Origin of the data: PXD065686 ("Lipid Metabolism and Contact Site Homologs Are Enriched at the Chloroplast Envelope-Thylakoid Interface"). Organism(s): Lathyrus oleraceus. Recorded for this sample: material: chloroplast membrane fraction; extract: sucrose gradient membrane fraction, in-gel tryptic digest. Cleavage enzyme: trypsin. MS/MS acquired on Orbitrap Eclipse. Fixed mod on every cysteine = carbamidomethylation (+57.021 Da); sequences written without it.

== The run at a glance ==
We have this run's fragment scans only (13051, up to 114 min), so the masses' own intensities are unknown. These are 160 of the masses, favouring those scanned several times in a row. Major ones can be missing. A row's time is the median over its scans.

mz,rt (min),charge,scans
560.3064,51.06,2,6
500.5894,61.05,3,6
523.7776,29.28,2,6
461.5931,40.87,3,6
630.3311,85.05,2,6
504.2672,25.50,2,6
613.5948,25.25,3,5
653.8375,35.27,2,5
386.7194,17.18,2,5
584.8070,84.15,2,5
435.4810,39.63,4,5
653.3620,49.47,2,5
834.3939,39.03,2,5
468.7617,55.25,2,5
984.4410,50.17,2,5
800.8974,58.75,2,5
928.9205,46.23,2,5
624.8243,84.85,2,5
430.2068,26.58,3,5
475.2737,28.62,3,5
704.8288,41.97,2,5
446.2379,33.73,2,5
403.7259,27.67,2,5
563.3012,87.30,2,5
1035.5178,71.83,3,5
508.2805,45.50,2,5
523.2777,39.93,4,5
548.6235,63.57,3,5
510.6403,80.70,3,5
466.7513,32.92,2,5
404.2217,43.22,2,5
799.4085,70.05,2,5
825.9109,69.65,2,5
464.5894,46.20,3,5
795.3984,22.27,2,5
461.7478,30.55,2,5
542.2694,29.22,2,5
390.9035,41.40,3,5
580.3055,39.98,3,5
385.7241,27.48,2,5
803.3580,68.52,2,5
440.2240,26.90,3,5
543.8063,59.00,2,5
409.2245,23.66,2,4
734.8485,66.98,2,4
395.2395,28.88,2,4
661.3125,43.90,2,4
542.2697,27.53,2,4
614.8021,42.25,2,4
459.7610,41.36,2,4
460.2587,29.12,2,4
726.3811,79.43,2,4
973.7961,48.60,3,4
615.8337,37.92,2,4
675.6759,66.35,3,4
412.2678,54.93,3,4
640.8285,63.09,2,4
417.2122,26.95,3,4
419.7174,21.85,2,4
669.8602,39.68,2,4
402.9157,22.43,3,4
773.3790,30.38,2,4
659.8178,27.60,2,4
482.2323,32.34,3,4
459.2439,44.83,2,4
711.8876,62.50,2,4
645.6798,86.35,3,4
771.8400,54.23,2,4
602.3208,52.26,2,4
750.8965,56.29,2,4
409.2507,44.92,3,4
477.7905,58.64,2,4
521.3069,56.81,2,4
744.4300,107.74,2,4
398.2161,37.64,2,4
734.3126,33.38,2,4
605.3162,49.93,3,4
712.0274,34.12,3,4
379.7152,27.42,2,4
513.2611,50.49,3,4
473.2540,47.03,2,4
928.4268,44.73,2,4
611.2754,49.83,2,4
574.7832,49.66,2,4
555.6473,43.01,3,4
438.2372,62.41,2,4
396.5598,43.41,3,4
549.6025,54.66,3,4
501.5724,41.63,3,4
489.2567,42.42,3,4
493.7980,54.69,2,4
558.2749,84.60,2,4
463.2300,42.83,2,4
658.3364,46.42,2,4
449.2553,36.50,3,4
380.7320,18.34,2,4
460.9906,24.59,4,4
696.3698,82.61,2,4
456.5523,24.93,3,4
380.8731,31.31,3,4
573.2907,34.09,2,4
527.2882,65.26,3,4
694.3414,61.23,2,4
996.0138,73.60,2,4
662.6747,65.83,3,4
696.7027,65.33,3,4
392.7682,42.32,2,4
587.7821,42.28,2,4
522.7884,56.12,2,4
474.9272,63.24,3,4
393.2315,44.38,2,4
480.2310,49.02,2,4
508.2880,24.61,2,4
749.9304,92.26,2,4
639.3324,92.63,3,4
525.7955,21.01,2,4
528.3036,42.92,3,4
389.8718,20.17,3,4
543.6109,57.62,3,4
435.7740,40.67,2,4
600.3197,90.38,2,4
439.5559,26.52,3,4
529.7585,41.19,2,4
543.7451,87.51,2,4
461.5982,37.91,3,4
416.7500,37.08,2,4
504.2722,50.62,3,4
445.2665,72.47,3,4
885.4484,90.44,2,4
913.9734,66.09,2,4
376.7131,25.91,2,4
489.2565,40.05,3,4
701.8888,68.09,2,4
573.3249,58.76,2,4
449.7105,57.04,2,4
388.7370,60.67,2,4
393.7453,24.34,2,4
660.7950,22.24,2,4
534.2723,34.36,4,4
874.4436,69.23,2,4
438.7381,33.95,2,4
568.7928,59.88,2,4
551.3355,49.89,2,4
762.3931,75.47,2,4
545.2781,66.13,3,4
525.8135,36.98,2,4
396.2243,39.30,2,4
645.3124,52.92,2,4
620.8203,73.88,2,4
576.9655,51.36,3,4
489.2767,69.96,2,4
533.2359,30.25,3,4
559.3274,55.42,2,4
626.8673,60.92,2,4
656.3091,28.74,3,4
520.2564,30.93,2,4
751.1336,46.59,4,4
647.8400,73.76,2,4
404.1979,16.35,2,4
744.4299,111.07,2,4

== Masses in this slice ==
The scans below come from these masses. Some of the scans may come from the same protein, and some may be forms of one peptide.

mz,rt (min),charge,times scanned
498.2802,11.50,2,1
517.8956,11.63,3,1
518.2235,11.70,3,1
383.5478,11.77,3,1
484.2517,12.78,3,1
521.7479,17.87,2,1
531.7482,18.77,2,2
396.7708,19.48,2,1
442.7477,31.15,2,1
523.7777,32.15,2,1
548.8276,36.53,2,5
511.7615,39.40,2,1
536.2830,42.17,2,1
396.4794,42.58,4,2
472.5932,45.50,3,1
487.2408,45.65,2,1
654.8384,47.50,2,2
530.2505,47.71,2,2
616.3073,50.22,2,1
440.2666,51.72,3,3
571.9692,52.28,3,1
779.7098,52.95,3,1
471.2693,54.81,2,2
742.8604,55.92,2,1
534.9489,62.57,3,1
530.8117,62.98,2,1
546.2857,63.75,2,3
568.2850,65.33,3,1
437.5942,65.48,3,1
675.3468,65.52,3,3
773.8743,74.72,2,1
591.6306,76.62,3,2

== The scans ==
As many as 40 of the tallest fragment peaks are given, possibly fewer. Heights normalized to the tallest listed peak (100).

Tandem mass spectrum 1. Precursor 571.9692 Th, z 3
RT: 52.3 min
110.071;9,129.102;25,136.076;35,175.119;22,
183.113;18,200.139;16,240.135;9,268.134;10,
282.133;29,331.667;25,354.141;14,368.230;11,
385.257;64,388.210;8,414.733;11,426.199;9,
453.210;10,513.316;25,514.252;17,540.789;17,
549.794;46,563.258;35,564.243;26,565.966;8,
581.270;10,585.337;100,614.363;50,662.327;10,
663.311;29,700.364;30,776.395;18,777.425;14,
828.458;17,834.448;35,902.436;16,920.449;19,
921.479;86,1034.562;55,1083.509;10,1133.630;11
Identified fragments: 110.071 -> immonium H | 136.076 -> immonium Y | 175.119 -> y1 | 200.139 -> a2 | 282.133 -> b5-H2O(2+) | 331.667 -> b6-H2O(2+) | 354.141 -> int(SEH) | 368.230 -> y3-NH3 | 385.257 -> y3 | 388.210 -> b7-H2O(2+) | 426.199 -> b4-H2O | 453.210 -> int(VSEH) | 513.316 -> y4 | 563.258 -> b5-H2O | 564.243 -> b5-NH3 | 565.966 -> parent-H2O(3+) | 581.270 -> b5 | 614.363 -> y5 | 662.327 -> b6-H2O | 663.311 -> b6-NH3 | 700.364 -> y12(2+) | 776.395 -> b7-NH3 | 777.425 -> y6 | 834.448 -> y7 | 920.449 -> b9-NH3 | 921.479 -> y8 | 1034.562 -> y9 | 1083.509 -> b10-NH3 | 1133.630 -> y10
Interpretation: QVSEHVLSGYTQPLR
Assignment confidence: near certain, 99%

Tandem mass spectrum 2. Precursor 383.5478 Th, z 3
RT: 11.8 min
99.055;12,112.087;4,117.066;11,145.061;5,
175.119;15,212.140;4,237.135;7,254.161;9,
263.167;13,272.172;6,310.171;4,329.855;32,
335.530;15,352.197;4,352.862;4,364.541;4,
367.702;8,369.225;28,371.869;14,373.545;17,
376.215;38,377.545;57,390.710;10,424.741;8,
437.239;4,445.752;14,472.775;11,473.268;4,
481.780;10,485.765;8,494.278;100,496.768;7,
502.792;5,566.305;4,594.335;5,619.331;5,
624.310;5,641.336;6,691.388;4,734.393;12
Identified fragments: 112.087 -> immonium R-NH3 | 117.066 -> a2 | 145.061 -> b2 | 175.119 -> y1 | 254.161 -> y2-H2O | 263.167 -> y4(2+) | 272.172 -> y2 | 335.530 -> y8(3+) | 352.197 -> y3-NH3 | 364.541 -> y9(3+) | 367.702 -> y6-NH3(2+) | 369.225 -> y3 | 376.215 -> y6(2+) | 377.545 -> parent-H2O(3+) | 390.710 -> b7(2+) | 445.752 -> y7-NH3(2+) | 494.278 -> y8-NH3(2+) | 502.792 -> y8(2+) | 624.310 -> b6 | 734.393 -> y6-NH3
Interpretation: GSPRPERPPR
Assignment confidence: near certain, 99%

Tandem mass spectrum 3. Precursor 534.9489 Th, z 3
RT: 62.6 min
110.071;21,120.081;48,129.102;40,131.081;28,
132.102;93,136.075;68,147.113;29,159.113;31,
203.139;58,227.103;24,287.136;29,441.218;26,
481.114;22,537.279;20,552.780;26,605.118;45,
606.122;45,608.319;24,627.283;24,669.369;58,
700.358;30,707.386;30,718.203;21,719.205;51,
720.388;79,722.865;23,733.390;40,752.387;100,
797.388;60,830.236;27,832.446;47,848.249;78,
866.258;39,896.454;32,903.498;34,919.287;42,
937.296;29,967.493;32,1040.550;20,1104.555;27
Identified fragments: 110.071 -> immonium H | 129.102 -> y1-H2O | 136.075 -> immonium Y | 147.113 -> y1 | 159.113 -> a2 | 287.136 -> int(SQA) | 441.218 -> y3 | 552.780 -> y10(2+) | 627.283 -> y5 | 700.358 -> y13-NH3(2+) | 707.386 -> b7 | 752.387 -> y14(2+) | 797.388 -> y7 | 896.454 -> y8 | 967.493 -> y9 | 1104.555 -> y10
Interpretation: VSQALHAVGLADYMK
Assignment confidence: near certain, 99%

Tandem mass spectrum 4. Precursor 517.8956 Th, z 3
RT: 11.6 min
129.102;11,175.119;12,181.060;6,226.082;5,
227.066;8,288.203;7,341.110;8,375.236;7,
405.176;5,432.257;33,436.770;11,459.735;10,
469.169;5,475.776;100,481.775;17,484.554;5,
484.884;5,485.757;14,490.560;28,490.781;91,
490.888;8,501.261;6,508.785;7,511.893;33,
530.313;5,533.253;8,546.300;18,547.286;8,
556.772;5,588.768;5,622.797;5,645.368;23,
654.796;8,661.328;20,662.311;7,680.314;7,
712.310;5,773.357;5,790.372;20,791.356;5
Identified fragments: 175.119 -> y1 | 226.082 -> b2-H2O | 227.066 -> b2-NH3 | 288.203 -> y2 | 341.110 -> b3-NH3 | 375.236 -> y3 | 432.257 -> y4 | 459.735 -> y8(2+) | 469.169 -> b4-H2O | 511.893 -> parent-H2O(3+) | 533.253 -> y9(2+) | 546.300 -> y5 | 588.768 -> y10-H2O(2+) | 622.797 -> y11-CH4SO(2+) | 654.796 -> y11(2+) | 661.328 -> y6 | 680.314 -> y12-CH4SO(2+) | 712.310 -> y12(2+) | 790.372 -> y7
Interpretation: QDNEM(ox)KEDNGSIR
Assignment confidence: near certain, 99%

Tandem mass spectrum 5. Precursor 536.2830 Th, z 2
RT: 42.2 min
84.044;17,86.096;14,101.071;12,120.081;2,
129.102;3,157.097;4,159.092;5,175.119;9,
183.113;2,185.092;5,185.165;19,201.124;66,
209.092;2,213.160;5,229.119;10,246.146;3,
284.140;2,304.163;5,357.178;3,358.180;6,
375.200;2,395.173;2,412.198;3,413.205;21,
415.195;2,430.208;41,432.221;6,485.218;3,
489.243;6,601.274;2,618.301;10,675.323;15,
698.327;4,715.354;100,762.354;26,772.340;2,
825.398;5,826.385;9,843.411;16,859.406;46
Identified fragments: 84.044 -> immonium E-H2O | 86.096 -> immonium L/I | 159.092 -> immonium W | 175.119 -> y1 | 185.165 -> a2 | 213.160 -> b2 | 304.163 -> y2 | 375.200 -> y3 | 430.208 -> y7(2+) | 485.218 -> int(PSWN) | 489.243 -> y4 | 675.323 -> y5 | 762.354 -> y6 | 859.406 -> y7
Interpretation: IVPSWNAER
Assignment confidence: near certain, 99%

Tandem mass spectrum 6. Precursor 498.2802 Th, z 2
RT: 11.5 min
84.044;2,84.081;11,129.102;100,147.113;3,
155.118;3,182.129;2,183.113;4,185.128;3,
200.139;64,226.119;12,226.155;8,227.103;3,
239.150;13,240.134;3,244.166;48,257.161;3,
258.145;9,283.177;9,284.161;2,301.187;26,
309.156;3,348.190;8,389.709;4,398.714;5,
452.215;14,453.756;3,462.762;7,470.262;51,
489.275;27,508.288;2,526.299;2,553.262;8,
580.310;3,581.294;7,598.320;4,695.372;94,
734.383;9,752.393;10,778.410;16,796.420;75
Identified fragments: 84.044 -> immonium E-H2O | 84.081 -> immonium K-NH3 | 129.102 -> y1-H2O | 147.113 -> y1 | 182.129 -> b2-H2O | 183.113 -> b2-NH3 | 200.139 -> b2 | 226.119 -> int(PQ) | 226.155 -> y2-H2O | 227.103 -> int(PE) | 244.166 -> y2 | 283.177 -> b3-H2O | 284.161 -> b3-NH3 | 301.187 -> b3 | 348.190 -> y6(2+) | 389.709 -> y7-H2O(2+) | 398.714 -> y7(2+) | 452.215 -> int(PQPE) | 453.756 -> y8-H2O(2+) | 462.762 -> y8(2+) | 470.262 -> y4 | 489.275 -> parent-H2O(2+) | 508.288 -> b5-H2O | 526.299 -> b5 | 580.310 -> y5-H2O | 581.294 -> y5-NH3 | 598.320 -> y5 | 695.372 -> y6 | 734.383 -> b7-H2O | 752.393 -> b7 | 778.410 -> y7-H2O | 796.420 -> y7
Interpretation: AKTPQPEPK
Assignment confidence: near certain, 99%

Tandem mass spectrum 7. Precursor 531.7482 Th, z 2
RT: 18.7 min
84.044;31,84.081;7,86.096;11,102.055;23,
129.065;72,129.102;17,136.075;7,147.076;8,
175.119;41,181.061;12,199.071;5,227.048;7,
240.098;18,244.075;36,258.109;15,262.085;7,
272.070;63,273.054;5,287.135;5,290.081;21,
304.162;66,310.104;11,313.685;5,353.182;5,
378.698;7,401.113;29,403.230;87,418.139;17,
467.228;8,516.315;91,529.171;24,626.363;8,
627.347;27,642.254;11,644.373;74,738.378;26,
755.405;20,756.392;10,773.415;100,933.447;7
Identified fragments: 84.044 -> immonium E-H2O | 86.096 -> immonium L/I | 102.055 -> a1 | 175.119 -> y1 | 240.098 -> int(EQ-H2O) | 258.109 -> int(EQ) | 262.085 -> a2 | 272.070 -> b2-H2O | 287.135 -> y2-NH3 | 290.081 -> b2 | 304.162 -> y2 | 313.685 -> y5-H2O(2+) | 378.698 -> y6-NH3(2+) | 401.113 -> b3-H2O | 403.230 -> y3 | 418.139 -> int(CEQ) | 467.228 -> y7(2+) | 516.315 -> y4 | 529.171 -> b4-H2O | 626.363 -> y5-H2O | 627.347 -> y5-NH3 | 642.254 -> b5-H2O | 644.373 -> y5 | 755.405 -> y6-H2O | 756.392 -> y6-NH3 | 773.415 -> y6 | 933.447 -> y7
Interpretation: ECEQLVER
Assignment confidence: near certain, 99%

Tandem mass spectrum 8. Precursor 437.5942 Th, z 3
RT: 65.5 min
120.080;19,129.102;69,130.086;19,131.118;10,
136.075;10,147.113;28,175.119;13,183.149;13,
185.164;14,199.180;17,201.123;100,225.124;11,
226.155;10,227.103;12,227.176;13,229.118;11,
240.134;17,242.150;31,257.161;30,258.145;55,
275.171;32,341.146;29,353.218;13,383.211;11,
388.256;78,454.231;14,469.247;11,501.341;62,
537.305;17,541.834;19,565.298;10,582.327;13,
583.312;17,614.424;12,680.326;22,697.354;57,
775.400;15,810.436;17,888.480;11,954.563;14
Identified fragments: 129.102 -> y1-H2O | 130.086 -> y1-NH3 | 147.113 -> y1 | 199.180 -> int(LL-CO) | 201.123 -> a2 | 226.155 -> int(KP) | 227.103 -> int(PE) | 227.176 -> int(LL) | 229.118 -> b2 | 242.150 -> int(LQ) | 257.161 -> y2-H2O | 258.145 -> y2-NH3 | 275.171 -> y2 | 341.146 -> int(PEN) | 388.256 -> y3 | 454.231 -> int(PENL) | 501.341 -> y4 | 541.834 -> y9(2+) | 565.298 -> b5-H2O | 583.312 -> b5 | 614.424 -> y5 | 680.326 -> b6-NH3 | 697.354 -> b6 | 810.436 -> b7 | 954.563 -> y8
Interpretation: DLKPENLLLQK
Assignment confidence: near certain, 99%

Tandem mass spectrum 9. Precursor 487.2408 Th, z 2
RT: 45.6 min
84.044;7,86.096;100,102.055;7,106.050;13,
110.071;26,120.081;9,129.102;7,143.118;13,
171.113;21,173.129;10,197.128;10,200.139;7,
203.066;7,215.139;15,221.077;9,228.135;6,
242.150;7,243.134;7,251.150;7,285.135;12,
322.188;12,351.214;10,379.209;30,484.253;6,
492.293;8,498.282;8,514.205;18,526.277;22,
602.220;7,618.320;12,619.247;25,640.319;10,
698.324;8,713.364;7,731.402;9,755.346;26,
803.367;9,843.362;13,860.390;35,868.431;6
Identified fragments: 86.096 -> immonium L/I | 106.050 -> y1 | 110.071 -> immonium H | 120.081 -> immonium F | 143.118 -> a2 | 171.113 -> b2 | 203.066 -> y2-H2O | 221.077 -> y2 | 242.150 -> b3 | 251.150 -> int(IH) | 285.135 -> int(HF) | 322.188 -> int(AIH) | 379.209 -> int(GAIH) | 492.293 -> b5 | 514.205 -> int(HFND) | 602.220 -> y5-NH3 | 619.247 -> y5 | 803.367 -> y7 | 843.362 -> y8-NH3 | 860.390 -> y8 | 868.431 -> b8
Interpretation: LGAIHFNDS
Assignment confidence: near certain, 99%

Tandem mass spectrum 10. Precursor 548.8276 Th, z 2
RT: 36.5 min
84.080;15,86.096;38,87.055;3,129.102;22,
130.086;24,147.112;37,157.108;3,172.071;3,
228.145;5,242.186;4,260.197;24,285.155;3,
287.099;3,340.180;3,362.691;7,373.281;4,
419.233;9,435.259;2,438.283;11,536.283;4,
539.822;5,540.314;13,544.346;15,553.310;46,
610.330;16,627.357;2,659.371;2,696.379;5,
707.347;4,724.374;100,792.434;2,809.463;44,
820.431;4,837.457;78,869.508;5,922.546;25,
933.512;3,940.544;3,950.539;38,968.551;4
Identified fragments: 84.080 -> immonium K-NH3 | 86.096 -> immonium L/I | 87.055 -> immonium N | 129.102 -> y1-H2O | 130.086 -> y1-NH3 | 147.112 -> y1 | 172.071 -> int(GN) | 228.145 -> b2 | 242.186 -> y2-H2O | 260.197 -> y2 | 285.155 -> int(GNL) | 287.099 -> int(DGN) | 362.691 -> b7(2+) | 373.281 -> y3 | 419.233 -> b8(2+) | 435.259 -> y8(2+) | 438.283 -> b4 | 536.283 -> b5-NH3 | 539.822 -> parent-H2O(2+) | 540.314 -> parent-NH3(2+) | 544.346 -> y5 | 553.310 -> b5 | 610.330 -> b6 | 659.371 -> y6 | 696.379 -> a7 | 707.347 -> b7-NH3 | 724.374 -> b7 | 809.463 -> a8 | 820.431 -> b8-NH3 | 837.457 -> b8 | 869.508 -> y8 | 922.546 -> a9 | 933.512 -> b9-NH3 | 940.544 -> y9 | 950.539 -> b9
Interpretation: RAPIDGNLLK
Assignment confidence: near certain, 99%

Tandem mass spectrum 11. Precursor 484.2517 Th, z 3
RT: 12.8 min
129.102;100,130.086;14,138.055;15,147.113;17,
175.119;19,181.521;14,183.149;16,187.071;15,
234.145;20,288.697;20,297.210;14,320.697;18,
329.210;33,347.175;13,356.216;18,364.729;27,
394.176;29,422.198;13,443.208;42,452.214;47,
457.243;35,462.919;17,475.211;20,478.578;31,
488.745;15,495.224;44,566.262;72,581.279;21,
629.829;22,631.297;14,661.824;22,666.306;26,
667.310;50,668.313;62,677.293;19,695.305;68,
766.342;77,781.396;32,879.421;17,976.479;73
Identified fragments: 129.102 -> y1-H2O | 130.086 -> y1-NH3 | 147.113 -> y1 | 234.145 -> y2 | 347.175 -> b3 | 394.176 -> y3 | 462.919 -> parent-CH4SO(3+) | 478.578 -> parent-NH3(3+) | 488.745 -> y9(2+) | 495.224 -> y4 | 566.262 -> y5 | 629.829 -> y12-CH4SO(2+) | 661.824 -> y12(2+) | 677.293 -> y6-H2O | 695.305 -> y6 | 766.342 -> y7 | 879.421 -> y8 | 976.479 -> y9
Interpretation: KAM(ox)KPLAEATCSK
Assignment confidence: near certain, 99%

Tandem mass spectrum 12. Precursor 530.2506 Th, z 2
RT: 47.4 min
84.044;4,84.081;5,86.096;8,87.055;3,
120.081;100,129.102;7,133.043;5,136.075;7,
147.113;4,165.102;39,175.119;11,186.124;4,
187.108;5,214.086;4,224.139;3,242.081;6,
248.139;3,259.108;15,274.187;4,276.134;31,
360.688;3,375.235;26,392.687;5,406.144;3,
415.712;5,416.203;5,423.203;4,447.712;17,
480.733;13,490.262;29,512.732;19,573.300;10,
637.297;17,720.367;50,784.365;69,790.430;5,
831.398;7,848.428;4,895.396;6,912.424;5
Identified fragments: 84.044 -> immonium Q-NH3 | 120.081 -> immonium F | 175.119 -> y1 | 248.139 -> a2 | 259.108 -> b2-NH3 | 274.187 -> y2 | 276.134 -> b2 | 360.688 -> y6-CH4SO(2+) | 375.235 -> y3 | 392.687 -> y6(2+) | 423.203 -> b3 | 447.712 -> y7-H2O(2+) | 490.262 -> y4 | 573.300 -> y5-CH4SO | 637.297 -> y5 | 720.367 -> y6-CH4SO | 784.365 -> y6 | 848.428 -> y7-CH4SO | 895.396 -> y7-NH3 | 912.424 -> y7
Interpretation: FQFM(ox)N(deam)TVR
Assignment confidence: near certain, 99%

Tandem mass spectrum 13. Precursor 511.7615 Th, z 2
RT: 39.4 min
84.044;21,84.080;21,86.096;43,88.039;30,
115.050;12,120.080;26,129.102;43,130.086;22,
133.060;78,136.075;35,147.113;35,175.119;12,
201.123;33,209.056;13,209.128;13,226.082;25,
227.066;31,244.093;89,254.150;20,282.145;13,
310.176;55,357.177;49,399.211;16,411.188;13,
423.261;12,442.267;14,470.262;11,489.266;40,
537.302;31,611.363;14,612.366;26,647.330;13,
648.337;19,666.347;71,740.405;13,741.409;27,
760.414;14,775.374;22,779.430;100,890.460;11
Identified fragments: 84.044 -> immonium E-H2O | 84.080 -> immonium K-NH3 | 86.096 -> immonium L/I | 88.039 -> a1 | 129.102 -> y1-H2O | 130.086 -> y1-NH3 | 136.075 -> immonium Y | 147.113 -> y1 | 226.082 -> b2-H2O | 227.066 -> b2-NH3 | 244.093 -> b2 | 310.176 -> y2 | 357.177 -> b3 | 423.261 -> y3 | 470.262 -> int(IENI) | 537.302 -> y4 | 648.337 -> y5-H2O | 666.347 -> y5 | 779.430 -> y6 | 890.460 -> y7-NH3
Interpretation: DQIENIYK
Assignment confidence: near certain, 99%

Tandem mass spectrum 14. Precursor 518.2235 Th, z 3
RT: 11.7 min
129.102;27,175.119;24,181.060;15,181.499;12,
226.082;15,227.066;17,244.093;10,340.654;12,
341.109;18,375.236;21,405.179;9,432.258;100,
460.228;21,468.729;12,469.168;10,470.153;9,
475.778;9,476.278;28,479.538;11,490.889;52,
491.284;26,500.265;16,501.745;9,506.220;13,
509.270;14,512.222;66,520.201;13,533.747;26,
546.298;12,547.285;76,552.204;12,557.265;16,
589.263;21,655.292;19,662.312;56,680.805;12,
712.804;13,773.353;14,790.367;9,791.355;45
Against scan 4, the neutral mass is about 0.98 Da heavier. Shared peaks include that scan's y1, y3 and y4. Moved by the same mass, divided by the ion's charge: scan 4's y5 to 547.285, y6 to 662.312, y7 to 791.355, y8(2+) to 460.228, y9(2+) to 533.747.
Identified fragments: 175.119 -> y1 | 226.082 -> b2-H2O | 227.066 -> b2-NH3 | 244.093 -> b2 | 341.109 -> b3-NH3 | 375.236 -> y3 | 405.179 -> int(EM(ox)K) | 432.258 -> y4 | 460.228 -> y8(2+) | 469.168 -> b4-H2O | 470.153 -> b4-NH3 | 501.745 -> y9-CH4SO(2+) | 512.222 -> parent-H2O(3+) | 533.747 -> y9(2+) | 547.285 -> y5 | 552.204 -> b9-H2O(2+) | 589.263 -> y10-H2O(2+) | 655.292 -> y11(2+) | 662.312 -> y6 | 680.805 -> y12-CH4SO(2+) | 712.804 -> y12(2+) | 791.355 -> y7
Interpretation: QDNEM(ox)KEDN(deam)GSIR
Assignment confidence: near certain, 99%

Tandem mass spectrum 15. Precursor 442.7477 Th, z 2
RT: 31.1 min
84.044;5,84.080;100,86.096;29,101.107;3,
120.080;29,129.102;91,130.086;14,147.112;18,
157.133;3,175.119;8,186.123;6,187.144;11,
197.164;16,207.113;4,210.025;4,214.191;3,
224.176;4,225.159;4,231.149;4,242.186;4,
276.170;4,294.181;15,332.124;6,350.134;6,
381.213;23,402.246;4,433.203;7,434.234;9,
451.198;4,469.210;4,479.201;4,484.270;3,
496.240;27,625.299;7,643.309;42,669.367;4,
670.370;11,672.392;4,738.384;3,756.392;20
Identified fragments: 84.080 -> immonium K-NH3 | 86.096 -> immonium L/I | 101.107 -> a1 | 120.080 -> immonium F | 129.102 -> y1-H2O | 130.086 -> y1-NH3 | 147.112 -> y1 | 214.191 -> a2 | 224.176 -> b2-H2O | 225.159 -> b2-NH3 | 242.186 -> b2 | 276.170 -> y2-H2O | 294.181 -> y2 | 332.124 -> int(DSF-H2O) | 350.134 -> int(DSF) | 434.234 -> parent-NH3(2+) | 625.299 -> y5-H2O | 643.309 -> y5 | 738.384 -> b6 | 756.392 -> y6
Interpretation: KIDSFFK
Assignment confidence: very likely, 90%

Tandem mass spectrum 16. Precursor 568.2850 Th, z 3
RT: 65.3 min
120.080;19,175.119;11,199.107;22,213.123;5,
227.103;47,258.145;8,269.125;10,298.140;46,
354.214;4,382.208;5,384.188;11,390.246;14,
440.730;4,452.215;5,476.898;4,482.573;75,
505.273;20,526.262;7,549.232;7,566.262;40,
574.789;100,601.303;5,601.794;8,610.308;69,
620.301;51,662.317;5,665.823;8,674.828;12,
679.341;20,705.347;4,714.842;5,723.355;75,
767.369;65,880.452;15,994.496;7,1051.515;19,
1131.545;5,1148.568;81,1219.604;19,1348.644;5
Identified fragments: 120.080 -> immonium F | 175.119 -> y1 | 199.107 -> int(PE-CO) | 227.103 -> int(PE) | 258.145 -> b3 | 269.125 -> int(PGN) | 298.140 -> int(PEA) | 382.208 -> int(PGNL) | 384.188 -> y6(2+) | 390.246 -> y3 | 440.730 -> y7(2+) | 452.215 -> int(PEAPG) | 482.573 -> y13(3+) | 505.273 -> y4 | 526.262 -> y9(2+) | 574.789 -> y10(2+) | 601.303 -> y11-H2O(2+) | 601.794 -> y11-NH3(2+) | 610.308 -> y11(2+) | 620.301 -> y5 | 665.823 -> y12-H2O(2+) | 674.828 -> y12(2+) | 714.842 -> y13-NH3(2+) | 723.355 -> y13(2+) | 767.369 -> y6 | 880.452 -> y7 | 994.496 -> y8 | 1051.515 -> y9 | 1131.545 -> y10-NH3 | 1148.568 -> y10 | 1219.604 -> y11 | 1348.644 -> y12
Interpretation: SGLPEAPGNLFDDSKR
Assignment confidence: near certain, 99%

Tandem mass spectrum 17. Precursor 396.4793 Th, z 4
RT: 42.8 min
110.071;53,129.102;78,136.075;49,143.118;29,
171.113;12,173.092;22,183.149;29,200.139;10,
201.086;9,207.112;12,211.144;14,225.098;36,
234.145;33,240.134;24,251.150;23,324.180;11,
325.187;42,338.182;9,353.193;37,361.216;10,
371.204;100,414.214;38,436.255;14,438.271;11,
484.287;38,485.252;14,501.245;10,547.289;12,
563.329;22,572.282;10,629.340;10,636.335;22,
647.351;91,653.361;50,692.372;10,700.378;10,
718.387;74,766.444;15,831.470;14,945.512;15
Identified fragments: 110.071 -> immonium H | 129.102 -> y1-H2O | 136.075 -> immonium Y | 143.118 -> a2 | 171.113 -> b2 | 173.092 -> int(AE-CO) | 183.149 -> int(PL-CO) | 201.086 -> int(AE) | 211.144 -> int(PL) | 225.098 -> int(HS) | 234.145 -> y2 | 240.134 -> y6(3+) | 251.150 -> int(IH) | 324.180 -> y5(2+) | 325.187 -> int(PLN) | 338.182 -> int(IHS) | 353.193 -> y3-H2O | 371.204 -> y3 | 414.214 -> int(YIH) | 438.271 -> int(PLNL) | 484.287 -> y4 | 485.252 -> int(AYIH) | 501.245 -> int(YIHS) | 629.340 -> y5-H2O | 647.351 -> y5 | 700.378 -> y6-H2O | 718.387 -> y6 | 831.470 -> y7 | 945.512 -> y8
Interpretation: VAEKPLNLAYIHSK
Assignment confidence: near certain, 99%

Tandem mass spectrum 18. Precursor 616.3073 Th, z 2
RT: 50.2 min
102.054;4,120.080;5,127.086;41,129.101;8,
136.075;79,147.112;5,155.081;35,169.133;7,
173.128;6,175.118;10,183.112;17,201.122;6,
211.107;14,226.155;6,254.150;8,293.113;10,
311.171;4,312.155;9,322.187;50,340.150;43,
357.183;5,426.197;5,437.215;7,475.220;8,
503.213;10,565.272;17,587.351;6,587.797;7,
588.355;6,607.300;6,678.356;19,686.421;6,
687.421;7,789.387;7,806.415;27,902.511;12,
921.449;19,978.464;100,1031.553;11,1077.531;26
Identified fragments: 120.080 -> immonium F | 127.086 -> a2 | 155.081 -> b2 | 175.118 -> y1 | 226.155 -> a3 | 254.150 -> b3 | 311.171 -> b4 | 322.187 -> y2 | 426.197 -> b5 | 437.215 -> y3 | 565.272 -> y4 | 587.797 -> y10(2+) | 607.300 -> parent-H2O(2+) | 678.356 -> y5 | 789.387 -> y6-NH3 | 806.415 -> y6 | 921.449 -> y7 | 978.464 -> y8 | 1077.531 -> y9
Interpretation: GPVGDQIQDFR
Assignment confidence: near certain, 99%

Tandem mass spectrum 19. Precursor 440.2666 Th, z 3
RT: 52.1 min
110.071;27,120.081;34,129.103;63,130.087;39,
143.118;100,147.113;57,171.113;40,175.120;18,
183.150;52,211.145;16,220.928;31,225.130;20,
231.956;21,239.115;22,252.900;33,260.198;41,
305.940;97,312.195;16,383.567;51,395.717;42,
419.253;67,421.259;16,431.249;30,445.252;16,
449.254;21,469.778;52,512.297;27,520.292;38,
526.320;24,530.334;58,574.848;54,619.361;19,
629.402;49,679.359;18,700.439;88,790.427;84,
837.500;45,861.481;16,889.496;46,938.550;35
Identified fragments: 110.071 -> immonium H | 129.103 -> y1-H2O | 130.087 -> y1-NH3 | 143.118 -> a2 | 147.113 -> y1 | 171.113 -> b2 | 183.150 -> int(PL-CO) | 211.145 -> int(PL) | 239.115 -> int(TH) | 260.198 -> y2 | 312.195 -> int(PLT) | 383.567 -> y11(3+) | 419.253 -> y8(2+) | 449.254 -> int(PLTH) | 469.778 -> y9(2+) | 520.292 -> int(PLTHA) | 526.320 -> y10(2+) | 530.334 -> y5 | 574.848 -> y11(2+) | 619.361 -> b6 | 629.402 -> y6 | 700.439 -> y7 | 837.500 -> y8 | 938.550 -> y9
Interpretation: VAPLTHAVGNVLK
Assignment confidence: near certain, 99%

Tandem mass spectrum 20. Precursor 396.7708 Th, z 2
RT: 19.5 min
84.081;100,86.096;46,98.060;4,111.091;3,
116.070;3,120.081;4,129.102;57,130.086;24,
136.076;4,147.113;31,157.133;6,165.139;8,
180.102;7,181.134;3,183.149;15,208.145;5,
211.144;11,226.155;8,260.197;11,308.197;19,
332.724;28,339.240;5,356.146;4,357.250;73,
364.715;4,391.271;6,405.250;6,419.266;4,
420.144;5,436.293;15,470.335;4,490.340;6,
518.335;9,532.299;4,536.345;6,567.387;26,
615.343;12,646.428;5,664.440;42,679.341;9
Identified fragments: 84.081 -> immonium K-NH3 | 86.096 -> immonium L/I | 129.102 -> y1-H2O | 130.086 -> y1-NH3 | 147.113 -> y1 | 183.149 -> int(PI-CO) | 208.145 -> b2-H2O | 211.144 -> int(PI) | 226.155 -> b2 | 260.197 -> y2 | 308.197 -> int(PPI) | 332.724 -> y6(2+) | 339.240 -> y3-H2O | 357.250 -> y3 | 405.250 -> int(PPIP) | 419.266 -> b4-NH3 | 436.293 -> b4 | 470.335 -> y4 | 518.335 -> int(PPIPL) | 567.387 -> y5 | 646.428 -> b6 | 664.440 -> y6
Interpretation: KPPIPLK
Assignment confidence: near certain, 99%

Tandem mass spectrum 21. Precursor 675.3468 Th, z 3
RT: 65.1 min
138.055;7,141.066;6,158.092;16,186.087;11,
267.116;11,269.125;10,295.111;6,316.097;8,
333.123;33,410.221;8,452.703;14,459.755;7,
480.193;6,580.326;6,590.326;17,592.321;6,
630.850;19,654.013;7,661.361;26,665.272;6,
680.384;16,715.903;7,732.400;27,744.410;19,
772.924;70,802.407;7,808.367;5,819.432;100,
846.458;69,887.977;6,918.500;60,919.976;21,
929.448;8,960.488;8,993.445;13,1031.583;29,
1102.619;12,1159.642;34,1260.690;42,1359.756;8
Identified fragments: 158.092 -> a2 | 186.087 -> b2 | 267.116 -> int(M(ox)F-CO) | 269.125 -> b3-CH4SO | 295.111 -> int(M(ox)F) | 316.097 -> b3-NH3 | 333.123 -> b3 | 410.221 -> y8(2+) | 459.755 -> y9(2+) | 480.193 -> b4 | 580.326 -> y12(2+) | 590.326 -> y5 | 630.850 -> y13(2+) | 654.013 -> parent-CH4SO(3+) | 661.361 -> y6 | 665.272 -> b7 | 680.384 -> y14(2+) | 715.903 -> y15(2+) | 732.400 -> y7 | 744.410 -> y16(2+) | 772.924 -> y17(2+) | 802.407 -> y8-NH3 | 819.432 -> y8 | 846.458 -> y18(2+) | 887.977 -> y19-CH4SO(2+) | 918.500 -> y9 | 919.976 -> y19(2+) | 929.448 -> b11-CH4SO | 993.445 -> b11 | 1031.583 -> y10 | 1102.619 -> y11 | 1159.642 -> y12 | 1260.690 -> y13 | 1359.756 -> y14
Interpretation: NAM(ox)FGGAVTGALVSAASNNKK
Assignment confidence: near certain, 99%

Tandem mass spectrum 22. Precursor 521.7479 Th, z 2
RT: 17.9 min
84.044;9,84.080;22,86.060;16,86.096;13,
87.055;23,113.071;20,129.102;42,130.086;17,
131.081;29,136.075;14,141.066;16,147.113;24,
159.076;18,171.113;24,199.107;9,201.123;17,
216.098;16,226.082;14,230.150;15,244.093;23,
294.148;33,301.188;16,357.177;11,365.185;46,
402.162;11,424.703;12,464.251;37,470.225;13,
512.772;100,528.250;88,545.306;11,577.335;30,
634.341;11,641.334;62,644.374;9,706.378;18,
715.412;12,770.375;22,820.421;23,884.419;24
Identified fragments: 84.044 -> immonium E-H2O | 84.080 -> immonium K-NH3 | 86.096 -> immonium L/I | 87.055 -> immonium N | 129.102 -> y1-H2O | 130.086 -> y1-NH3 | 131.081 -> a2 | 136.075 -> immonium Y | 141.066 -> b2-H2O | 147.113 -> y1 | 159.076 -> b2 | 216.098 -> int(TN) | 226.082 -> int(NE-H2O) | 230.150 -> y2-CH4SO | 244.093 -> int(NE) | 294.148 -> y2 | 301.188 -> y3-CH4SO | 357.177 -> int(NEL) | 365.185 -> y3 | 402.162 -> b4 | 464.251 -> y4-CH4SO | 528.250 -> y4 | 577.335 -> y5-CH4SO | 641.334 -> y5 | 706.378 -> y6-CH4SO | 770.375 -> y6 | 820.421 -> y7-CH4SO | 884.419 -> y7
Interpretation: GTNELYAM(ox)K
Assignment confidence: near certain, 99%

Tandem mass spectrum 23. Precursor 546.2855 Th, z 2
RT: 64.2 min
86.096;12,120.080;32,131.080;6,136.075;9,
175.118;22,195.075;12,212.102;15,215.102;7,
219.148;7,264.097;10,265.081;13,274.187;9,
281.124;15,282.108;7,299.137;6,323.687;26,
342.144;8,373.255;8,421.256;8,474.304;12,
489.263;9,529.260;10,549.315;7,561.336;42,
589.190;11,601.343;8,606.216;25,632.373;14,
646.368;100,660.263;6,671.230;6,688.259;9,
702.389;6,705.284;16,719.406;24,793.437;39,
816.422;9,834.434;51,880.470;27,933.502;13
Identified fragments: 120.080 -> immonium F | 175.118 -> y1 | 195.075 -> b2-NH3 | 212.102 -> b2 | 274.187 -> y2 | 281.124 -> b3-H2O | 282.108 -> b3-NH3 | 299.137 -> b3 | 323.687 -> y5(2+) | 421.256 -> y3 | 489.263 -> y8(2+) | 549.315 -> y4 | 646.368 -> y5 | 793.437 -> y6 | 880.470 -> y7
Interpretation: NPSFPQFVR
Assignment confidence: near certain, 99%
Looks chimeric with: FDDNNVVDSASTVVR, 3+, precursor 546.60. Ions: 373.255 -> y3 | 474.304 -> y4 | 561.336 -> y5 | 606.216 -> b5 | 632.373 -> y6 | 705.284 -> b6 | 719.406 -> y7 | 834.434 -> y8 | 933.502 -> y9

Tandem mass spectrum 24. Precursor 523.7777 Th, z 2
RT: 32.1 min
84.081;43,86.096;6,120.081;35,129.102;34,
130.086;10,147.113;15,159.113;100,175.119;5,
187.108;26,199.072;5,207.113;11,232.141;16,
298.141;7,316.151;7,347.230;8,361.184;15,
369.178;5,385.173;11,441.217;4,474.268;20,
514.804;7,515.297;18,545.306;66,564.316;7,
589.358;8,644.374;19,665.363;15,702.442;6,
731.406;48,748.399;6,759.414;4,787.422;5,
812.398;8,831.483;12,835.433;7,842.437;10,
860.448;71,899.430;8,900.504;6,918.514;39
Identified fragments: 86.096 -> immonium L/I | 159.113 -> a2 | 175.119 -> y1 | 187.108 -> b2 | 232.141 -> y2 | 298.141 -> b3-H2O | 316.151 -> b3 | 361.184 -> y3 | 385.173 -> b4-H2O | 474.268 -> y4 | 545.306 -> y5 | 644.374 -> y6 | 731.406 -> y7 | 842.437 -> y8-H2O | 860.448 -> y8
Interpretation: SVESVAIEGR
Assignment confidence: near certain, 99%
Looks chimeric with: KSEILESLK, 2+, precursor 523.81. Ions: 147.113 -> y1 | 347.230 -> y3 | 589.358 -> y5 | 702.442 -> y6 | 787.422 -> b7 | 831.483 -> y7 | 900.504 -> b8 | 918.514 -> y8

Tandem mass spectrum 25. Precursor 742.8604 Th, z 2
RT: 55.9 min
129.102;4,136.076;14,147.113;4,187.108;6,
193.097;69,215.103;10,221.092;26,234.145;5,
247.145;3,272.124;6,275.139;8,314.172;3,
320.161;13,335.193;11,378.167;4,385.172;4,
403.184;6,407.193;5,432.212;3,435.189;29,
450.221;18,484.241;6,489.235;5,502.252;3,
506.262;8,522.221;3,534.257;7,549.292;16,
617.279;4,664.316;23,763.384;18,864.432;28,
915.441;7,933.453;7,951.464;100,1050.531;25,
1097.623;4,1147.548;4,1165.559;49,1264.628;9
Identified fragments: 129.102 -> y1-H2O | 136.076 -> immonium Y | 147.113 -> y1 | 187.108 -> int(VS) | 193.097 -> a2 | 215.103 -> int(VD) | 221.092 -> b2 | 234.145 -> y2 | 314.172 -> int(VDV) | 320.161 -> b3 | 335.193 -> y3 | 378.167 -> int(YVD) | 403.184 -> int(DVST) | 407.193 -> a4 | 432.212 -> y4-H2O | 435.189 -> b4 | 450.221 -> y4 | 506.262 -> a5 | 534.257 -> b5 | 549.292 -> y5 | 664.316 -> y6 | 763.384 -> y7 | 864.432 -> y8 | 933.453 -> y9-H2O | 951.464 -> y9 | 1050.531 -> y10 | 1147.548 -> y11-H2O | 1165.559 -> y11 | 1264.628 -> y12
Interpretation: GYVDVSTVDVDTSK
Assignment confidence: near certain, 99%

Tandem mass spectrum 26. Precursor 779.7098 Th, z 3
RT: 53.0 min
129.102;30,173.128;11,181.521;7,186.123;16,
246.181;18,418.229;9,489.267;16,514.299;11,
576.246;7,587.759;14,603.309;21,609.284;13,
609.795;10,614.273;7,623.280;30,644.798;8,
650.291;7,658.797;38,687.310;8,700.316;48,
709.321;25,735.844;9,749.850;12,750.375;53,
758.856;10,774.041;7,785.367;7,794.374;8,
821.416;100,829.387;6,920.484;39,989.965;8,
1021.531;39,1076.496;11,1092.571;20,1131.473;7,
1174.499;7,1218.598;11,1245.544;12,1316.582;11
Identified fragments: 129.102 -> y1-H2O | 186.123 -> b2 | 246.181 -> y2 | 418.229 -> y4 | 489.267 -> y5 | 587.759 -> b11(2+) | 603.309 -> y6 | 614.273 -> b12-H2O(2+) | 623.280 -> b12(2+) | 650.291 -> b13-NH3(2+) | 658.797 -> b13(2+) | 700.316 -> b14-H2O(2+) | 709.321 -> b14(2+) | 749.850 -> b15-H2O(2+) | 750.375 -> y7 | 758.856 -> b15(2+) | 774.041 -> parent-NH3(3+) | 785.367 -> b16-H2O(2+) | 794.374 -> b16(2+) | 821.416 -> y8 | 829.387 -> b7 | 920.484 -> y9 | 1021.531 -> y10 | 1076.496 -> y21(2+) | 1092.571 -> y11 | 1174.499 -> b11 | 1245.544 -> b12 | 1316.582 -> b13
Interpretation: GKYDLDHNSSGAATVAFNAGDVK
Assignment confidence: near certain, 99%

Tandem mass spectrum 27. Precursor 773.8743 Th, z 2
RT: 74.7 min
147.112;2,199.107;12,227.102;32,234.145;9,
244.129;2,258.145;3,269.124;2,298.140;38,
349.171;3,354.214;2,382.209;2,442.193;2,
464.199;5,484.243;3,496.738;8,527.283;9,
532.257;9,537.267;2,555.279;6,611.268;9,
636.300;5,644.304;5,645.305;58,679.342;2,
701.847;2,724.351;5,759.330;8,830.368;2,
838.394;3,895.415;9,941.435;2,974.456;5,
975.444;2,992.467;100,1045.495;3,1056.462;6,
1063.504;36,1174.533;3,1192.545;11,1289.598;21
Relative to scan 16, this peptide measures about 156.10 Da lighter. Recurring here: scan 16's b3. Moved by the same mass: that scan's y3 to 234.145 (y2 here), y4 to 349.171 (y3 here), y5 to 464.199 (y4 here), y6 to 611.268 (y5 here), y7 to 724.351 (y6 here).
Identified fragments: 147.112 -> y1 | 199.107 -> int(PE-CO) | 227.102 -> int(PE) | 234.145 -> y2 | 258.145 -> b3 | 269.124 -> int(PGN) | 298.140 -> int(PEA) | 349.171 -> y3 | 382.209 -> int(PGNL) | 464.199 -> y4 | 484.243 -> b5 | 496.738 -> y9(2+) | 527.283 -> a6 | 532.257 -> y10(2+) | 537.267 -> b6-H2O | 555.279 -> b6 | 611.268 -> y5 | 636.300 -> y12-H2O(2+) | 644.304 -> int(PGNLFD) | 645.305 -> y12(2+) | 701.847 -> y13(2+) | 724.351 -> y6 | 838.394 -> y7 | 895.415 -> y8 | 974.456 -> y9-H2O | 975.444 -> y9-NH3 | 992.467 -> y9 | 1045.495 -> y10-H2O | 1063.504 -> y10 | 1174.533 -> y11-H2O | 1192.545 -> y11 | 1289.598 -> y12
Interpretation: SGLPEAPGNLFDDSK
Assignment confidence: near certain, 99%

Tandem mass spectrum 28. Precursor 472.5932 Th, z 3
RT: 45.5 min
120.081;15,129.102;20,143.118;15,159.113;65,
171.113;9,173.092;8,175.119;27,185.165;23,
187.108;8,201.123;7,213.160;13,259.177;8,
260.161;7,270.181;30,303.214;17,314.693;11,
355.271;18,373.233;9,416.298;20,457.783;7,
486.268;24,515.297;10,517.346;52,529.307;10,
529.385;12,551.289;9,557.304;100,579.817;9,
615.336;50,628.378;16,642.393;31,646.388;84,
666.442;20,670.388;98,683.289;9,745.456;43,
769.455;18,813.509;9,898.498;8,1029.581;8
Identified fragments: 120.081 -> immonium F | 129.102 -> y1-H2O | 159.113 -> a2 | 187.108 -> b2 | 303.214 -> y2 | 416.298 -> y3 | 457.783 -> y7(2+) | 515.297 -> y8(2+) | 529.385 -> y4 | 579.817 -> y9(2+) | 615.336 -> y10(2+) | 666.442 -> y5 | 813.509 -> y6 | 1029.581 -> y8
Interpretation: SVAEDTFHIIRK
Assignment confidence: near certain, 99%

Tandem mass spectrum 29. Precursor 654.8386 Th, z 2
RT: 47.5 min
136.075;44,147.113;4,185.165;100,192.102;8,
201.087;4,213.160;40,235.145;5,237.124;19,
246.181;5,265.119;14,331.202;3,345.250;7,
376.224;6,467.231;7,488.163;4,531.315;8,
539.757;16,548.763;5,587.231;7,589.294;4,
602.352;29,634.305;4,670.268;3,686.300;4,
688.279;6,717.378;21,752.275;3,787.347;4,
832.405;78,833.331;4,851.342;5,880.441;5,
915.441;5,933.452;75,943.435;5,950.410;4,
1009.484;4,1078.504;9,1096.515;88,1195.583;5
Identified fragments: none
Interpretation: no reliable match
Part of the spectrum fits: LVYTNDAGEVVK, 2+, precursor 654.35. Ions: 147.113 -> y1 | 213.160 -> b2 | 246.181 -> y2 | 345.250 -> y3 | 376.224 -> b3 | 531.315 -> y5 | 602.352 -> y6 | 717.378 -> y7

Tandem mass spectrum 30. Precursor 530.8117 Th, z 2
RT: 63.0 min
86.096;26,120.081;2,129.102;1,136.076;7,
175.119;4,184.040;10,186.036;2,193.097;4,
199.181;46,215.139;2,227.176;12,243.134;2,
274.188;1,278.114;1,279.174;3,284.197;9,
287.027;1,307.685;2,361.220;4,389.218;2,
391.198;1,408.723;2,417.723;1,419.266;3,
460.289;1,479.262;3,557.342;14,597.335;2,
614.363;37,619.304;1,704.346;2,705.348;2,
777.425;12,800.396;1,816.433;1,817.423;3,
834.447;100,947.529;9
Identified fragments: 86.096 -> immonium L/I | 136.076 -> immonium Y | 175.119 -> y1 | 199.181 -> a2 | 227.176 -> b2 | 274.188 -> y2 | 278.114 -> int(GYG) | 279.174 -> y5(2+) | 284.197 -> b3 | 307.685 -> y6(2+) | 361.220 -> y3 | 389.218 -> y7(2+) | 391.198 -> int(LGYG) | 408.723 -> y8-H2O(2+) | 417.723 -> y8(2+) | 460.289 -> y4 | 557.342 -> y5 | 597.335 -> y6-NH3 | 614.363 -> y6 | 777.425 -> y7 | 816.433 -> y8-H2O | 817.423 -> y8-NH3 | 834.447 -> y8 | 947.529 -> y9
Interpretation: LLGYGPVSVR
Assignment confidence: near certain, 99%

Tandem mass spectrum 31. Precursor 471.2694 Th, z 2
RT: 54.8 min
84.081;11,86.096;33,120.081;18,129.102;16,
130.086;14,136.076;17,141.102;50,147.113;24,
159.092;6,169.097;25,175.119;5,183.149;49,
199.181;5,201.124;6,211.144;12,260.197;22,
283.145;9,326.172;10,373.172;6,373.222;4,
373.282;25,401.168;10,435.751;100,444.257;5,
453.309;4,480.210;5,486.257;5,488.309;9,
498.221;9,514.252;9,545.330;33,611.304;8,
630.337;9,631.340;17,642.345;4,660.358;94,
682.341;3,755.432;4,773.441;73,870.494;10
Relative to scan 10, the neutral mass is about 155.12 Da lighter. Shared peaks include that scan's y1, y2 and y3. Moved by the same mass: that scan's b8 to 682.341 (b7 here).
Identified fragments: 84.081 -> immonium K-NH3 | 86.096 -> immonium L/I | 129.102 -> y1-H2O | 130.086 -> y1-NH3 | 141.102 -> a2 | 147.113 -> y1 | 169.097 -> b2 | 183.149 -> int(PI-CO) | 211.144 -> int(PI) | 260.197 -> y2 | 326.172 -> int(PID) | 373.282 -> y3 | 401.168 -> int(IDGN(deam)) | 435.751 -> y8(2+) | 488.309 -> y4 | 498.221 -> int(PIDGN(deam)) | 545.330 -> y5 | 611.304 -> int(PIDGN(deam)L) | 642.345 -> y6-H2O | 660.358 -> y6 | 682.341 -> b7 | 755.432 -> y7-H2O | 773.441 -> y7 | 870.494 -> y8
Interpretation: APIDGN(deam)LLK
Assignment confidence: near certain, 99%

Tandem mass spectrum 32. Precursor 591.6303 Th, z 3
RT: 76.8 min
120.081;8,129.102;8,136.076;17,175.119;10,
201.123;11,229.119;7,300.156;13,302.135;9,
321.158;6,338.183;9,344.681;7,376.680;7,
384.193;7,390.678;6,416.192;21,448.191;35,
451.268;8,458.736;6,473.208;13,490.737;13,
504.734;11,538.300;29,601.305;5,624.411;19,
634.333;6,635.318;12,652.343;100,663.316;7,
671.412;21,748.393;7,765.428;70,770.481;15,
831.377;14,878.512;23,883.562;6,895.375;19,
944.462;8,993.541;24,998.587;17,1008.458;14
Identified fragments: 136.076 -> immonium Y | 175.119 -> y1 | 201.123 -> int(SL) | 229.119 -> int(ID) | 321.158 -> y2-NH3 | 338.183 -> y2 | 390.678 -> b6(2+) | 448.191 -> b7(2+) | 451.268 -> y3 | 504.734 -> b8(2+) | 538.300 -> y4 | 634.333 -> y5-H2O | 652.343 -> y5 | 765.428 -> y6 | 831.377 -> b7-CH4SO | 878.512 -> y7 | 895.375 -> b7 | 944.462 -> b8-CH4SO | 993.541 -> y8 | 1008.458 -> b8
Interpretation: M(ox)MKPM(diox)IDILNSLYR
Assignment confidence: long shot, 30%
Competing matches: M(ox)M(diox)KPMIDILNSLYR [long shot, 30%]; MM(ox)KPM(diox)IDILNSLYR [long shot, 25%]
Same sequence; the site is what is uncertain.

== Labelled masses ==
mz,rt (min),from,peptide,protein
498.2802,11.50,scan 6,AKTPQPEPK,Phosphate transporter (A0A9D5AUP7)
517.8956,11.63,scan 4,QDNEM(ox)KEDNGSIR,AB hydrolase-1 domain-containing protein (A0A9D4WPN5)
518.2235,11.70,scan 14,QDNEM(ox)KEDN(deam)GSIR,AB hydrolase-1 domain-containing protein (A0A9D4WPN5)
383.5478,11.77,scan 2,GSPRPERPPR,RNA-binding protein cp31b (A0A9D4XEC0)
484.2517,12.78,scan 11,KAM(ox)KPLAEATCSK,AB hydrolase-1 domain-containing protein (A0A9D4WPN5)
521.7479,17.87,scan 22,GTNELYAM(ox)K,non-specific serine/threonine protein kinase (A0A9D4XEW3)
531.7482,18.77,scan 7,ECEQLVER,Inactive ATP-dependent zinc metalloprotease FTSHI 5 (A0A9D4WB26)
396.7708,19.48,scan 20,KPPIPLK,Inactive ATP-dependent zinc metalloprotease FTSHI 5 (A0A9D4WB26)
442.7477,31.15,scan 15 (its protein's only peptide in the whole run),KIDSFFK,TTF-type domain-containing protein (A0A9D5ADM3) (rests on one peptide)
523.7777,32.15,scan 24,SVESVAIEGR,ABC transporter I member 10 (A0A9D4WQY7)
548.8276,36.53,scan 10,RAPIDGNLLK,"Triose phosphate/phosphate translocator, chloroplastic (P21727)"
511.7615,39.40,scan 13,DQIENIYK,Acyl-activating enzyme 16 (A0A9D5AI35)
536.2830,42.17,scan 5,IVPSWNAER,AB hydrolase-1 domain-containing protein (A0A9D4WPN5)
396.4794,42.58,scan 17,VAEKPLNLAYIHSK,OEP24
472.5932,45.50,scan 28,SVAEDTFHIIRK,OEP16
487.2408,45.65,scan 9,LGAIHFNDS,Uncharacterized protein (A0A9D5AH90)
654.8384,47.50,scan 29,no label,-
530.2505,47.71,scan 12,FQFM(ox)N(deam)TVR,OEP24
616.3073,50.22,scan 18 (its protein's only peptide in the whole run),GPVGDQIQDFR,GOLD domain-containing protein (A0A9D4Y8P1) (rests on one peptide)
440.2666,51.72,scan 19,VAPLTHAVGNVLK,"Triose phosphate/phosphate translocator, chloroplastic (P21727)"
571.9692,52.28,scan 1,QVSEHVLSGYTQPLR,AB hydrolase-1 domain-containing protein (A0A9D4WPN5)
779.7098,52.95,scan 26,GKYDLDHNSSGAATVAFNAGDVK,OEP24
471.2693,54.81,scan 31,APIDGN(deam)LLK,"Triose phosphate/phosphate translocator, chloroplastic (P21727)"
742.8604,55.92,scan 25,GYVDVSTVDVDTSK,Glyoxylate/succinic semialdehyde reductase 2 (A0A9D4X7U7)
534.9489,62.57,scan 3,VSQALHAVGLADYMK,ABC transporter I member 10 (A0A9D4WQY7)
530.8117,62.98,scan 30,LLGYGPVSVR,Inactive ATP-dependent zinc metalloprotease FTSHI 5 (A0A9D4WB26)
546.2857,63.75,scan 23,NPSFPQFVR,Protein TIC 20 (A0A9D5B326)
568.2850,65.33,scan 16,SGLPEAPGNLFDDSKR,Uncharacterized protein (A0A9D5AH90)
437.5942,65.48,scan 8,DLKPENLLLQK,non-specific serine/threonine protein kinase (A0A9D4XEW3)
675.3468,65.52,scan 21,NAM(ox)FGGAVTGALVSAASNNKK,OEP16
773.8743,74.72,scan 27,SGLPEAPGNLFDDSK,Uncharacterized protein (A0A9D5AH90)
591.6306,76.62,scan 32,M(ox)MKPM(diox)IDILNSLYR (site uncertain),AB hydrolase-1 domain-containing protein (A0A9D4WPN5)

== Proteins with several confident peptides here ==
- Scans 1, 4, 5, 11, 14 and 32: 5 peptides of AB hydrolase-1 domain-containing protein (KIW84_052192, A0A9D4WPN5). These scans cover residues 140-152, 253-265, 290-303, 340-354 and 402-410 of its 462 residues.
- Scans 3 and 24: 2 peptides of ABC transporter I member 10 (KIW84_052005, A0A9D4WQY7). These scans cover residues 42-51 and 153-167 of its 277 residues.
- Scans 7, 20 and 30: 3 peptides of Inactive ATP-dependent zinc metalloprotease FTSHI 5 (KIW84_063900, A0A9D4WB26). These scans cover residues 278-285, 628-637 and 682-688 of its 1222 residues.
- Scans 8 and 22: 2 peptides of non-specific serine/threonine protein kinase (KIW84_043319, A0A9D4XEW3). These scans cover residues 612-620 and 716-726 of its 929 residues.
- Scans 9, 16 and 27: 3 peptides of Uncharacterized protein (KIW84_053784, A0A9D5AH90). These scans cover residues 168-183 and 224-232 of its 232 residues.
- Scans 10, 19 and 31: 3 peptides of Triose phosphate/phosphate translocator, chloroplastic (P21727). These scans cover residues 154-163 and 339-351 of its 402 residues.
- Scans 12, 17 and 26: 3 peptides of Outer envelope pore protein 24, chloroplastic (OEP24, O49929). These scans cover residues 7-29 and 71-92 of its 213 residues.
- Scans 21 and 28: 2 peptides of Outer envelope pore protein 16, chloroplastic (OEP16, Q41050). These scans cover residues 44-55 and 102-122 of its 146 residues.